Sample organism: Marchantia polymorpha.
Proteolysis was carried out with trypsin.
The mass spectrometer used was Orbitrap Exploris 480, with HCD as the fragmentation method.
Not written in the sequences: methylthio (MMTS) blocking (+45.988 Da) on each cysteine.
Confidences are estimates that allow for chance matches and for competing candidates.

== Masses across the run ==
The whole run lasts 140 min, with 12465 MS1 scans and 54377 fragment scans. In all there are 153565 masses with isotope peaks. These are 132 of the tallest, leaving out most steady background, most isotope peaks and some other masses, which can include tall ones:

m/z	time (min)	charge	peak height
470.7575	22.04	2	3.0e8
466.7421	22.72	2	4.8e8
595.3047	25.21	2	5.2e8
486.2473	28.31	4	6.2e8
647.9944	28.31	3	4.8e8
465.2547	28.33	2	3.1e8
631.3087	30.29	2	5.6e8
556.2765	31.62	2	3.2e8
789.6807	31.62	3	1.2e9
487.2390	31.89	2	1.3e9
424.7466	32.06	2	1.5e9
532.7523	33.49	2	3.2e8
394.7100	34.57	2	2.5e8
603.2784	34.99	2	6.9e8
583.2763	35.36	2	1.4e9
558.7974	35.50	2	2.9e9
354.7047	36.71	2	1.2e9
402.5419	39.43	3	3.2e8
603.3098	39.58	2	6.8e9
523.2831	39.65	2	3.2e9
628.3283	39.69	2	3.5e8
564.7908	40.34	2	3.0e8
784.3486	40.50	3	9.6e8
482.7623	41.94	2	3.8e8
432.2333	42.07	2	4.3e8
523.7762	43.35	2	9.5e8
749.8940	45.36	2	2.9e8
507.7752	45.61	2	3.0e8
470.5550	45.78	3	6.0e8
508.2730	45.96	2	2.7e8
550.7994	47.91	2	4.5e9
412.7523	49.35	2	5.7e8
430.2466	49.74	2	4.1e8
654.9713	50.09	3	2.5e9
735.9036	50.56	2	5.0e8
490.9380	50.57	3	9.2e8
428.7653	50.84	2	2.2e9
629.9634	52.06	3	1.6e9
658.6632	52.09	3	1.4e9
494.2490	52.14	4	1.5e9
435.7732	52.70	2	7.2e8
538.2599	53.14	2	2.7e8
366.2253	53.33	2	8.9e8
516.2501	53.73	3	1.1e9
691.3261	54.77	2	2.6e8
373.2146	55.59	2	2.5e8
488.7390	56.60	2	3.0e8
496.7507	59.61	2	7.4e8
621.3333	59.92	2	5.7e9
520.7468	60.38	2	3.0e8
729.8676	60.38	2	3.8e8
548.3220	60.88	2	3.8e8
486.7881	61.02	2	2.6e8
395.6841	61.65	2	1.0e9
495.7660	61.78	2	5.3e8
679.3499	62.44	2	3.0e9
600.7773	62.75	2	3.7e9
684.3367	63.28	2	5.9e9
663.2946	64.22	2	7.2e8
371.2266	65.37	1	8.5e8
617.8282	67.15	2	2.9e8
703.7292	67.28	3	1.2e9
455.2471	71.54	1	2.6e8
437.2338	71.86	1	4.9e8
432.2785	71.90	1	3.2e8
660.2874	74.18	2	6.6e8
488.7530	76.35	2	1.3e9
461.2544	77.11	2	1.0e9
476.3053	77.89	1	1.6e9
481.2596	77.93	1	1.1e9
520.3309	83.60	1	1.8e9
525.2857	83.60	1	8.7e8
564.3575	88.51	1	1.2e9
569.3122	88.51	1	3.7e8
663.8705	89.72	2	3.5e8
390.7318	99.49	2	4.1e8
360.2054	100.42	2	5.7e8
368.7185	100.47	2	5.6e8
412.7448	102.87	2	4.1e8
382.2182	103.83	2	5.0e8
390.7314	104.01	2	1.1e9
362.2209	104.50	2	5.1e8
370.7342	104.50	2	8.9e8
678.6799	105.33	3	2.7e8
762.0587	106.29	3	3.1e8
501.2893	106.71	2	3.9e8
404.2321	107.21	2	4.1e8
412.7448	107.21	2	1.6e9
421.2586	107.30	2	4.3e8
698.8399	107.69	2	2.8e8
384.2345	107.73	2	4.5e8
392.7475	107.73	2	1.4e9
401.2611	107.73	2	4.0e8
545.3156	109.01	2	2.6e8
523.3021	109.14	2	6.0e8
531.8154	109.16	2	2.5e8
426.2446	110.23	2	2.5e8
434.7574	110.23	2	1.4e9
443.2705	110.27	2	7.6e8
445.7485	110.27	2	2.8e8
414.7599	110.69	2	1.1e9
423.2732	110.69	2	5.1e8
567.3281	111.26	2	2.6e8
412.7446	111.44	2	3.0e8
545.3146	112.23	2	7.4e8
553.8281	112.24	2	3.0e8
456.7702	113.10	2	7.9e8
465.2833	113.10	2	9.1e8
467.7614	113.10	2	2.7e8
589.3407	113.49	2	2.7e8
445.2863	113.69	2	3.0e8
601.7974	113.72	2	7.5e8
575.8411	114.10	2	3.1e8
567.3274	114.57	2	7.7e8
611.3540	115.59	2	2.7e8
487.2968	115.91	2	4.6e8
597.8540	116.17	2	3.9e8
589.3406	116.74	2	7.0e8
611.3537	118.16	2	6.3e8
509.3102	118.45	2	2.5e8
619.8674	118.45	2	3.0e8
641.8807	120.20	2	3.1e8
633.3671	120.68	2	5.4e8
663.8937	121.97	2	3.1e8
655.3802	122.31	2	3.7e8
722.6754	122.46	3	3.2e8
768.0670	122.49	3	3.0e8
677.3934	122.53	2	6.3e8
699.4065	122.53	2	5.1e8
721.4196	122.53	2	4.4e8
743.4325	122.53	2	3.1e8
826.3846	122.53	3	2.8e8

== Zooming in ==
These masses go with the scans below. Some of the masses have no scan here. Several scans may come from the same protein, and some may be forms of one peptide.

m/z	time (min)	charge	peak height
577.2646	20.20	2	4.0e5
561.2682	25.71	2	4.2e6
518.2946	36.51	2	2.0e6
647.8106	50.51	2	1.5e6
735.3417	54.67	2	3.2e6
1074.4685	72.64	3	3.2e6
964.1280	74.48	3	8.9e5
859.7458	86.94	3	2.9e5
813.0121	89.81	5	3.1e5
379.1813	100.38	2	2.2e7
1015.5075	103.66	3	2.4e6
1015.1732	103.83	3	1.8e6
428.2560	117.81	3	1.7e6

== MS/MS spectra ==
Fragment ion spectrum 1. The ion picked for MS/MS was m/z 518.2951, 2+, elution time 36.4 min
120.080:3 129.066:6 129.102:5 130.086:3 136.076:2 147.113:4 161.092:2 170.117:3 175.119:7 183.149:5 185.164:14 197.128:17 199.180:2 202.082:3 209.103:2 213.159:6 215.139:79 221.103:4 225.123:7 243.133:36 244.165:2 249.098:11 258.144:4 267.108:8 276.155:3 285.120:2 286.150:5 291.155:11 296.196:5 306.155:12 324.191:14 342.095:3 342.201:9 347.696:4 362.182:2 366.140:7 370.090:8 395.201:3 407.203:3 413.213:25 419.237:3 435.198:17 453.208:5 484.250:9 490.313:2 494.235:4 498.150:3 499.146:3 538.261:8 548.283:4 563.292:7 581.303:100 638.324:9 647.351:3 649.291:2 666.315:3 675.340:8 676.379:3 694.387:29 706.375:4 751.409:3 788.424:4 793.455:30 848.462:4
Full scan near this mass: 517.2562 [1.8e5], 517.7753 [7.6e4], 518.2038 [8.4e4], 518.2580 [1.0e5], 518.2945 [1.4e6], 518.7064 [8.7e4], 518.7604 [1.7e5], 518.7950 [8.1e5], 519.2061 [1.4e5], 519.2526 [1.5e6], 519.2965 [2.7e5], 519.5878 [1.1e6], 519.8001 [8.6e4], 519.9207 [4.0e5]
ID: EIVLPAHEK [99%]
Protein: Uncharacterized protein (MARPO_0081s0068, A0A2R6WKH0)
Annotated peaks:
y1-H2O 129.102
y1-NH3 130.086
y1 147.113
int. IV-CO 185.164
int. AH 209.103
int. IV 213.159
a2 215.139
b2-H2O 225.123
b2 243.133
int. HE-H2O 249.098
y2-H2O 258.144
int. HE 267.108
y2 276.155
y5++ 291.155
int. PAH 306.155
b3-H2O 324.191
b3 342.201
y6++ 347.696
y3-H2O 395.201
y3 413.213
int. LPAH 419.237
int. PAHE 435.198
y4 484.250
y5-H2O 563.292
y5 581.303
y6-H2O 676.379
y6 694.387
y7 793.455

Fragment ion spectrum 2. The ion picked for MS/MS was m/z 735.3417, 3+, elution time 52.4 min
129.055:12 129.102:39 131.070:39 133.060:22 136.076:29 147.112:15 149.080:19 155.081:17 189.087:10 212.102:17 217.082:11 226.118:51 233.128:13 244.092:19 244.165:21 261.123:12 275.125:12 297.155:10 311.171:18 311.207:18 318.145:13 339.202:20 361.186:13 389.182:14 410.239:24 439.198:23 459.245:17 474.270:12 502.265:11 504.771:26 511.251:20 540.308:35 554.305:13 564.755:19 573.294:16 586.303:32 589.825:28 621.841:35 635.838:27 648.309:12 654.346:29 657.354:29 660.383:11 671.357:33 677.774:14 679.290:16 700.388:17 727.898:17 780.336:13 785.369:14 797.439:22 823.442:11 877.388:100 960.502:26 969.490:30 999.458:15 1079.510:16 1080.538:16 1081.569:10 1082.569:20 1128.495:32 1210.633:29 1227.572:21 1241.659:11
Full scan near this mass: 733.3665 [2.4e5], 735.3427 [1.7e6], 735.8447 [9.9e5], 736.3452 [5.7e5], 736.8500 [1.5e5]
ID: DTVKEPEAEEVVPTSSNEDK at M+1 [90%]
Protein: Uncharacterized protein (MARPO_0081s0068, A0A2R6WKH0)
Annotated peaks:
y1-H2O 129.102
y1 147.112
a2 189.087
b2 217.082
y8++ 439.198
b10++ 564.755
y6 679.290
y7 780.336
y8 877.388
b9 999.458
b10 1128.495
b11 1227.572

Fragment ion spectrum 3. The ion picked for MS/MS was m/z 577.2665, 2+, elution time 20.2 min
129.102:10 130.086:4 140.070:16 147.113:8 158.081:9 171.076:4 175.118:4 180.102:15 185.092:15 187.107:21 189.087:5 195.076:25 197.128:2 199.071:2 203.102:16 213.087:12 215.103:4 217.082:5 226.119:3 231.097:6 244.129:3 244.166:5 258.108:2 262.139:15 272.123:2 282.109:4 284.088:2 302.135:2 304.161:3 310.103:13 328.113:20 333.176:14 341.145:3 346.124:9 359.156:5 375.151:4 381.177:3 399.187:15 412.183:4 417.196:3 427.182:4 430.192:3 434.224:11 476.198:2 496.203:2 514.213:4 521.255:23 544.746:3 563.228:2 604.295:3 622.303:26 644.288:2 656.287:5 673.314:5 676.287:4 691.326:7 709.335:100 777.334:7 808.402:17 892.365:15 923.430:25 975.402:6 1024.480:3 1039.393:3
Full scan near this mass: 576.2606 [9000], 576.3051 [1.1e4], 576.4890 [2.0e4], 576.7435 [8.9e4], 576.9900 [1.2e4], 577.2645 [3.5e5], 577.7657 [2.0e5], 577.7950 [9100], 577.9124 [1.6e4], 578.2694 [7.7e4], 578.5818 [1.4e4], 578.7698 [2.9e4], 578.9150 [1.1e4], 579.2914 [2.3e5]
ID: ETDVSTSTADK [90%]
Protein: Uncharacterized protein (MARPO_0081s0068, A0A2R6WKH0)
Annotated peaks:
y1-H2O 129.102
y1-NH3 130.086
y1 147.113
int. ST-H2O 171.076
int. VS 187.107
int. ST 189.087
int. TD-H2O 199.071
a2 203.102
b2-H2O 213.087
int. DV 215.103
int. TD 217.082
b2 231.097
y2-H2O 244.129
y2 262.139
int. DVS 302.135
b3-H2O 328.113
y3 333.176
b3 346.124
int. STAD 375.151
y4-NH3 417.196
b4-H2O 427.182
y4 434.224
b5-H2O 514.213
y5 521.255
y6-H2O 604.295
y6 622.303
y7-H2O 691.326
y7 709.335
y8 808.402
y9 923.430
y10 1024.480

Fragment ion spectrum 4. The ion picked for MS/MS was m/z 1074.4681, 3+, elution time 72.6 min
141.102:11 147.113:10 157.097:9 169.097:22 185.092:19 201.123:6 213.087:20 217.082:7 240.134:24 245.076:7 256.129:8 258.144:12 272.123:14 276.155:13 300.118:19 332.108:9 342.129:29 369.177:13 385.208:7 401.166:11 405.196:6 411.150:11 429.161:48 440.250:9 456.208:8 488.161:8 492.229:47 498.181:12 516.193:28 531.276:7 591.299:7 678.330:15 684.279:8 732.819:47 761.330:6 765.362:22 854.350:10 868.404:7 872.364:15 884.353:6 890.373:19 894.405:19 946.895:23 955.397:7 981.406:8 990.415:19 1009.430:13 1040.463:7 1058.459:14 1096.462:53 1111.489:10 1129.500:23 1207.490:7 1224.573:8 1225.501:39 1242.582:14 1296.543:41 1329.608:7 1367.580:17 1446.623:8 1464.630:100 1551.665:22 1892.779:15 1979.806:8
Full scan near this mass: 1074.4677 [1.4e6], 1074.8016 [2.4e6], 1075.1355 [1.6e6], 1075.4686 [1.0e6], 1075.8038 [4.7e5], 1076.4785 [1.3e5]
ID: TTSLQDDEPAAISPDESPAAESDESSVSEEK [99%]
Protein: Uncharacterized protein (MARPO_0081s0068, A0A2R6WKH0)
Annotated peaks:
int. PA-CO 141.102
y1 147.113
int. PA 169.097
b2-H2O 185.092
int. SL 201.123
int. PD 213.087
int. ES 217.082
int. PAA 240.134
int. DE 245.076
int. SPA 256.129
y2-H2O 258.144
b3-H2O 272.123
y2 276.155
int. SPD 300.118
int. DES 332.108
int. DEP 342.129
int. EPAA 369.177
b4-H2O 385.208
y3 405.196
int. SPDE 429.161
int. PAAIS 440.250
int. PAAES 456.208
int. QDDE 488.161
y4 492.229
b5 531.276
y5 591.299
y6 678.330
y14++ 732.819
b7 761.330
y7 765.362
b8-H2O 872.364
b8 890.373
y8 894.405
y18++ 946.895
y19-H2O++ 981.406
y19++ 990.415
y9 1009.430
b10 1058.459
y10 1096.462
b11-H2O 1111.489
b11 1129.500
y11-H2O 1207.490
b12-H2O 1224.573
y11 1225.501
b12 1242.582
y12 1296.543
b13 1329.608
y13 1367.580
y14-H2O 1446.623
y14 1464.630
y15 1551.665
y18 1892.779
y19 1979.806

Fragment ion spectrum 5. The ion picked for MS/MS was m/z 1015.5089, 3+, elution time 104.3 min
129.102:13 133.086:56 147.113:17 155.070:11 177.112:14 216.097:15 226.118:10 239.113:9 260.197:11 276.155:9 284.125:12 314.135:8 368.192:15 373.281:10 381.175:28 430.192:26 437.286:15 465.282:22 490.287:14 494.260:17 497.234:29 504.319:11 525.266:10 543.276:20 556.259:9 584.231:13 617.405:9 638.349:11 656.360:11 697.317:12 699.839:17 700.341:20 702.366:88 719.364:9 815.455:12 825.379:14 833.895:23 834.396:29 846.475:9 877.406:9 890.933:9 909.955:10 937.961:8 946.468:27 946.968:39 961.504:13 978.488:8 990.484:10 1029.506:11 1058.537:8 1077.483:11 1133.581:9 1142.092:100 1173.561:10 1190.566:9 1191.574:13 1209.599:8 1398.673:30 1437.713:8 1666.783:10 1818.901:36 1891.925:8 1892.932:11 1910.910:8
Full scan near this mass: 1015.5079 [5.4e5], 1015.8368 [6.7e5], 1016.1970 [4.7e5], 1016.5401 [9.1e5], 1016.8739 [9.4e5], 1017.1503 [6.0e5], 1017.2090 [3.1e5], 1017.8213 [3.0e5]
ID: NTVDILPAAQEPPADLPQDNEIPDTLEK at M+1 [90%]
Protein: Uncharacterized protein (MARPO_0081s0068, A0A2R6WKH0)
Annotated peaks:
y1-H2O 129.102
y1 147.113
b2 216.097
y2 276.155
int. PAD 284.125
int. PDT 314.135
int. PAAQ 368.192
int. PPAD 381.175
b4 430.192
y4 490.287
int. PPADL 494.260
int. PAAQE 497.234
b5-H2O 525.266
b5 543.276
int. PDTLE 556.259
int. PQDNE 584.231
b6-H2O 638.349
b6 656.360
int. PQDNEI 697.317
y12++ 699.839
y12++ isotope 700.341
y6 702.366
y7 815.455
y17-NH3++ 937.961
y17++ 946.468
y17++ isotope 946.968
y9 1058.537
y10 1173.561
y12 1398.673
y17 1891.925
y17 isotope 1892.932

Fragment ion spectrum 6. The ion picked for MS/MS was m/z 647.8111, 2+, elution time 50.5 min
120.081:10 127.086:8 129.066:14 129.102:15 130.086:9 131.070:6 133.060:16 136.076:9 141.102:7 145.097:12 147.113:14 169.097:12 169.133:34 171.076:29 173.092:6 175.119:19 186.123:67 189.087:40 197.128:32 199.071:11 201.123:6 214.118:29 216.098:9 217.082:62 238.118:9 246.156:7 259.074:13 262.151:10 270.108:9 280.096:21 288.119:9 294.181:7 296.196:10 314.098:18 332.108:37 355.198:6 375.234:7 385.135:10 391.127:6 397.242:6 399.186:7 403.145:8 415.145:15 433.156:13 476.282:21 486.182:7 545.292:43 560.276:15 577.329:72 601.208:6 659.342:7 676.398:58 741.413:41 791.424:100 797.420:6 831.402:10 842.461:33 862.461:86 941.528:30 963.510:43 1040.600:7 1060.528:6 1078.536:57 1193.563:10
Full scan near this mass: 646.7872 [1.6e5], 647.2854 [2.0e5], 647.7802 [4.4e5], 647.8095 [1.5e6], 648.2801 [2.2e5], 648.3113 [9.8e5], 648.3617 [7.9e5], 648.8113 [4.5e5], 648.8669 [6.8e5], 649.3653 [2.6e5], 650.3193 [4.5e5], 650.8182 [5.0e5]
ID: TDDTADVTTLSR [99%]
Protein: Uncharacterized protein (MARPO_0081s0068, A0A2R6WKH0)
Annotated peaks:
int. TA-CO 145.097
int. TA 173.092
y1 175.119
a2 189.087
b2-H2O 199.071
int. VT 201.123
b2 217.082
y2 262.151
int. DTA-H2O 270.108
int. DTA 288.119
b3-H2O 314.098
b3 332.108
y3 375.234
int. DDTA 403.145
b4-H2O 415.145
b4 433.156
y4 476.282
b5-H2O 486.182
y5 577.329
b6-H2O 601.208
y6 676.398
y7 791.424
y8 862.461
y9 963.510
y10-H2O 1060.528
y10 1078.536
y11 1193.563
Another precursor seems to contribute: ASPVVTPVPEATK, charge 2, m/z 648.36; its peaks: y1 147.113, b4 355.198, y5 545.292, y7 741.413, y8 842.461, y9 941.528, y10 1040.600

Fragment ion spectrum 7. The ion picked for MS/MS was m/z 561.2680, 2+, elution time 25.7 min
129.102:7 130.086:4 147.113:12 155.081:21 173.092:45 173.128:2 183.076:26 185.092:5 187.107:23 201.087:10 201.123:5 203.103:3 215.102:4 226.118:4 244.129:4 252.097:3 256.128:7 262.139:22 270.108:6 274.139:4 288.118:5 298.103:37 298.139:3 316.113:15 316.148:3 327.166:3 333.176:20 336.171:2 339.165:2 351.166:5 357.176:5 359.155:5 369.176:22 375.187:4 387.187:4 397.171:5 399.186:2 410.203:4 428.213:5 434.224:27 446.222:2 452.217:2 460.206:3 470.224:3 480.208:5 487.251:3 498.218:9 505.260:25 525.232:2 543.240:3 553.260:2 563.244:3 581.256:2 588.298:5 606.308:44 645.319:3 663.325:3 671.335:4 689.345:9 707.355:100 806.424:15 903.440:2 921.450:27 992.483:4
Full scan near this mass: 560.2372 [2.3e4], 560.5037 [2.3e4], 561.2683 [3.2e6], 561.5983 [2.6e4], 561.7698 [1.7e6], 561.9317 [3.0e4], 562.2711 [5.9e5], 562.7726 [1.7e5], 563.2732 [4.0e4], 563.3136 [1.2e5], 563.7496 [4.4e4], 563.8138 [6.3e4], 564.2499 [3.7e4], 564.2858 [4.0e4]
ID: EADVTTATADK [99%]
Protein: Uncharacterized protein (MARPO_0081s0068, A0A2R6WKH0)
Annotated peaks:
y1-H2O 129.102
y1-NH3 130.086
y1 147.113
a2 173.092
int. VT-CO 173.128
b2-H2O 183.076
int. TT-H2O 185.092
int. DV-CO 187.107
b2 201.087
int. VT 201.123
int. TT 203.103
int. DV 215.102
y2-H2O 244.129
int. TTA-H2O 256.128
y2 262.139
int. TTA 274.139
a3 288.118
b3-H2O 298.103
b3 316.113
y3-NH3 316.148
y3 333.176
int. ATAD 359.155
int. TTAT 375.187
int. ADVT 387.187
b4-H2O 397.171
y4 434.224
y5-H2O 487.251
b5-H2O 498.218
y5 505.260
y6-H2O 588.298
y6 606.308
y7-H2O 689.345
y7 707.355
y8 806.424
y9-H2O 903.440
y9 921.450
y10 992.483

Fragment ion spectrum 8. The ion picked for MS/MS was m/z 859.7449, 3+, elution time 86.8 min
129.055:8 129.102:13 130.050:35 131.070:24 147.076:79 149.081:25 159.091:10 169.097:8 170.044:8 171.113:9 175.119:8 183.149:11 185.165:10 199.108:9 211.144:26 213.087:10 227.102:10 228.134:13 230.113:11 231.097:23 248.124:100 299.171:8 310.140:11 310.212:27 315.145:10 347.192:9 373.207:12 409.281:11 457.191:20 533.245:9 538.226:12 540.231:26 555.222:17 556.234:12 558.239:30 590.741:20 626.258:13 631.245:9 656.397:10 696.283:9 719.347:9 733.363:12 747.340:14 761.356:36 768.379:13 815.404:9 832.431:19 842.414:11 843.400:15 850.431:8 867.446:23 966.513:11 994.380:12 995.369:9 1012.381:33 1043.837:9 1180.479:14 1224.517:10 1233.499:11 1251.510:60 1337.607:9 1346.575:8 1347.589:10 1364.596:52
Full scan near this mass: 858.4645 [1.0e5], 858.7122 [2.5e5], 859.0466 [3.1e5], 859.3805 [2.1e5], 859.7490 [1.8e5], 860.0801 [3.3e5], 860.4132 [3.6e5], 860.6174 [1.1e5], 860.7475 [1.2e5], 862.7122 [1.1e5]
ID: ETTSHPDDEPAAIPTEETPLVVTQ [90%]
Protein: Uncharacterized protein (MARPO_0081s0068, A0A2R6WKH0)
Annotated peaks:
y1-NH3 130.050
y1 147.076
int. PA 169.097
int. PT-CO 171.113
int. IP-CO 183.149
int. PT 199.108
int. IP 211.144
b2-H2O 213.087
int. EP 227.102
y2-H2O 230.113
b2 231.097
y2 248.124
int. PLV 310.212
y3 347.192
int. PLVV 409.281
int. PTEE 457.191
b5-H2O 538.226
b10++ 555.222
b5 556.234
int. PTEET 558.239
b11++ 590.741
b12++ 626.258
y6 656.397
b9-H2O 994.380
b9 1012.381
b11 1180.479
b12-H2O 1233.499
b12 1251.510
b13-H2O 1346.575
b13-H2O isotope 1347.589
b13 1364.596

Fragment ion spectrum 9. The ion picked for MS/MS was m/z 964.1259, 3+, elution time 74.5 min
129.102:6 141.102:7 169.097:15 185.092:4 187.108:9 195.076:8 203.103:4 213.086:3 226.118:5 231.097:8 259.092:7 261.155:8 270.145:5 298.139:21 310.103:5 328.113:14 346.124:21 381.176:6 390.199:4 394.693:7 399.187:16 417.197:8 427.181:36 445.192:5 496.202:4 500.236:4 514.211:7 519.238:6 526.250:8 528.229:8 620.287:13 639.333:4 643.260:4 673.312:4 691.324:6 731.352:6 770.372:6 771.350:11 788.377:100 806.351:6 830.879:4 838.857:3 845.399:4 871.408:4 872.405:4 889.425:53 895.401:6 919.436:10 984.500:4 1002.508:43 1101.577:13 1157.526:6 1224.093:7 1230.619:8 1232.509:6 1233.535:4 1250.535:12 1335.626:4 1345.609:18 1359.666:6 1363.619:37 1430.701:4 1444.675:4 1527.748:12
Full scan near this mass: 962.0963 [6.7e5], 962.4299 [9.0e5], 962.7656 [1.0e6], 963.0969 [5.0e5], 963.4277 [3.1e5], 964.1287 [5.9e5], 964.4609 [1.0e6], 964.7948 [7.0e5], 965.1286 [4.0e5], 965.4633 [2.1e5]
ID: ETDVSTSTADKDLPAEEVLTPATEENK [99%]
Protein: Uncharacterized protein (MARPO_0081s0068, A0A2R6WKH0)
Annotated peaks:
y1-H2O 129.102
int. PA-CO 141.102
int. PA 169.097
int. VS 187.108
a2 203.103
b2-H2O 213.086
b2 231.097
int. EE 259.092
y2 261.155
int. TPA 270.145
int. PAE 298.139
b3-H2O 328.113
b3 346.124
y3 390.199
y7++ 394.693
int. PATE 399.187
a4 417.197
b4-H2O 427.181
b4 445.192
b5-H2O 514.211
y4 519.238
int. PAEEV 526.250
int. PATEE 528.229
y5 620.287
int. PAEEVL 639.333
y6-H2O 673.312
y6 691.324
y7-H2O 770.372
y7-NH3 771.350
y7 788.377
b16++ 830.879
y8-H2O 871.408
y8-NH3 872.405
y8 889.425
b17++ 895.401
y9-H2O 984.500
y9 1002.508
y10 1101.577
y11 1230.619
b12 1250.535
a13 1335.626
b13-H2O 1345.609
y12 1359.666
b13 1363.619
y13 1430.701
y14 1527.748

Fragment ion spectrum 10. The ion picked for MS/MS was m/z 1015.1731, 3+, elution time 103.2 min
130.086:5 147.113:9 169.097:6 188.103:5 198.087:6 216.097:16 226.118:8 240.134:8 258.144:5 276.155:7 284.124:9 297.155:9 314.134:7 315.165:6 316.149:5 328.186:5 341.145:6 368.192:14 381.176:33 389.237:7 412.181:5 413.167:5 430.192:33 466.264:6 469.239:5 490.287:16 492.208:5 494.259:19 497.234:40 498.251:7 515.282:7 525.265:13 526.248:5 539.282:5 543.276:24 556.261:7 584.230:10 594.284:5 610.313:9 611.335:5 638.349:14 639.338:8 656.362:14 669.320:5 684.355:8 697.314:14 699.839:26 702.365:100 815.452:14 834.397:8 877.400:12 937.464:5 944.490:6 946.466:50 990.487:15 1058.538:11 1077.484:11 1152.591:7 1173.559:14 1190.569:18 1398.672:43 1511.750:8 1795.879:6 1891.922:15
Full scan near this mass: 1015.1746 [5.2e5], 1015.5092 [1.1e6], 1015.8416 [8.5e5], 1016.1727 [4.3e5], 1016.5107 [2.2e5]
ID: NTVDILPAAQEPPADLPQDNEIPDTLEK [99%]
Protein: Uncharacterized protein (MARPO_0081s0068, A0A2R6WKH0)
Annotated peaks:
y1-NH3 130.086
y1 147.113
int. PA 169.097
a2 188.103
b2-H2O 198.087
b2 216.097
int. PQ 226.118
int. PAA 240.134
y2-H2O 258.144
y2 276.155
int. PAD 284.124
b3-H2O 297.155
int. PDT 314.134
b3 315.165
int. TVD 316.149
int. VDI 328.186
int. PQD 341.145
int. PAAQ 368.192
int. PPAD 381.176
y3 389.237
b4-H2O 412.181
b4-NH3 413.167
b4 430.192
y4 490.287
int. PPADL 494.259
int. PAAQE 497.234
a5 515.282
b5-H2O 525.265
b5-NH3 526.248
b5 543.276
int. PDTLE 556.261
int. PQDNE 584.230
int. PAAQEP 594.284
b6-H2O 638.349
b6-NH3 639.338
b6 656.362
y6-H2O 684.355
int. PQDNEI 697.314
y12++ 699.839
y6 702.365
y7 815.452
y17-H2O++ 937.464
y8 944.490
y17++ 946.466
y9 1058.538
b11 1152.591
y10 1173.559
y12 1398.672
y13 1511.750
y17 1891.922

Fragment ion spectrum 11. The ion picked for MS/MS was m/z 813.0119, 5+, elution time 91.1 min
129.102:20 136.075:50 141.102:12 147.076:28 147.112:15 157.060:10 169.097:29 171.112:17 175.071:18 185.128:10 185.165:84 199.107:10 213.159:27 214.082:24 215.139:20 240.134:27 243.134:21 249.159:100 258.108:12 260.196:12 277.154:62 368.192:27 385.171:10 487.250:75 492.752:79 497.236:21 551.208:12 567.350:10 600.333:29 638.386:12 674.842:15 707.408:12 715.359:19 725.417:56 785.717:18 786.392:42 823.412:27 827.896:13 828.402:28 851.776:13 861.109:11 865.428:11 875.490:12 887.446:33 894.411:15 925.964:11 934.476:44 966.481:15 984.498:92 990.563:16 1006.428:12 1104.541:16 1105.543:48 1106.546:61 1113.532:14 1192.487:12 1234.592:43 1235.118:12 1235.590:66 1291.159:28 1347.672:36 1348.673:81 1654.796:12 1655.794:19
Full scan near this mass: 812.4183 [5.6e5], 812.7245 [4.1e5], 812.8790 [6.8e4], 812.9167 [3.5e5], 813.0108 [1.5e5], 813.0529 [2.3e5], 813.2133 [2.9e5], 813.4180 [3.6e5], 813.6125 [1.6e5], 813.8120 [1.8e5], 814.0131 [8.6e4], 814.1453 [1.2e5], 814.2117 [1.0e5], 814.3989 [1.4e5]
ID: KPEVIASPPAPAEQHDEKDTVDILPAAQEPTADLPQDK [90%]
Protein: Uncharacterized protein (MARPO_0081s0068, A0A2R6WKH0)
Annotated peaks:
y1-H2O 129.102
y1 147.112
b3-H2O++ 169.097
int. APA 240.134
int. PAAQ 368.192
int. PTAD 385.171
y4 487.250
y9++ 492.752
int. PAAQE 497.236
b5 567.350
y5 600.333
b6 638.386
b7-H2O 707.408
y6 715.359
b7 725.417
b22+++ 785.717
y7 786.392
b23+++ 823.412
b24+++ 861.109
y8 887.446
y9-H2O 966.481
y9 984.498
b10 990.563
y10 1113.532
b24++ 1291.159

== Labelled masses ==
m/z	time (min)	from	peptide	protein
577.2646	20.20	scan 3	ETDVSTSTADK	Uncharacterized protein (A0A2R6WKH0)
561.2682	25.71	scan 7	EADVTTATADK	Uncharacterized protein (A0A2R6WKH0)
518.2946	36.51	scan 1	EIVLPAHEK	Uncharacterized protein (A0A2R6WKH0)
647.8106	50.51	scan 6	TDDTADVTTLSR	Uncharacterized protein (A0A2R6WKH0)
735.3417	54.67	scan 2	DTVKEPEAEEVVPTSSNEDK at M+1	Uncharacterized protein (A0A2R6WKH0)
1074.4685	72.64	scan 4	TTSLQDDEPAAISPDESPAAESDESSVSEEK	Uncharacterized protein (A0A2R6WKH0)
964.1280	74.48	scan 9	ETDVSTSTADKDLPAEEVLTPATEENK	Uncharacterized protein (A0A2R6WKH0)
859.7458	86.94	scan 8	ETTSHPDDEPAAIPTEETPLVVTQ	Uncharacterized protein (A0A2R6WKH0)
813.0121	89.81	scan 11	KPEVIASPPAPAEQHDEKDTVDILPAAQEPTADLPQDK	Uncharacterized protein (A0A2R6WKH0)
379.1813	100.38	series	likely an ethoxylated polymer, one of a series 44.026 Da apart in neutral mass	-
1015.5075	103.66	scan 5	NTVDILPAAQEPPADLPQDNEIPDTLEK at M+1	Uncharacterized protein (A0A2R6WKH0)
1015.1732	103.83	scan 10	NTVDILPAAQEPPADLPQDNEIPDTLEK	Uncharacterized protein (A0A2R6WKH0)
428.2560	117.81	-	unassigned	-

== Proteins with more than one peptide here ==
- Scans 1, 2, 3, 4, 5, 6, 7, 8, 9, 10 and 11: 10 peptides of Uncharacterized protein (MARPO_0081s0068, A0A2R6WKH0). These scans cover residues 6037-6065, 6213-6239, 6289-6316, 6342-6353, 6384-6452, 6527-6550 and 6568-6578 of its 9934 residues.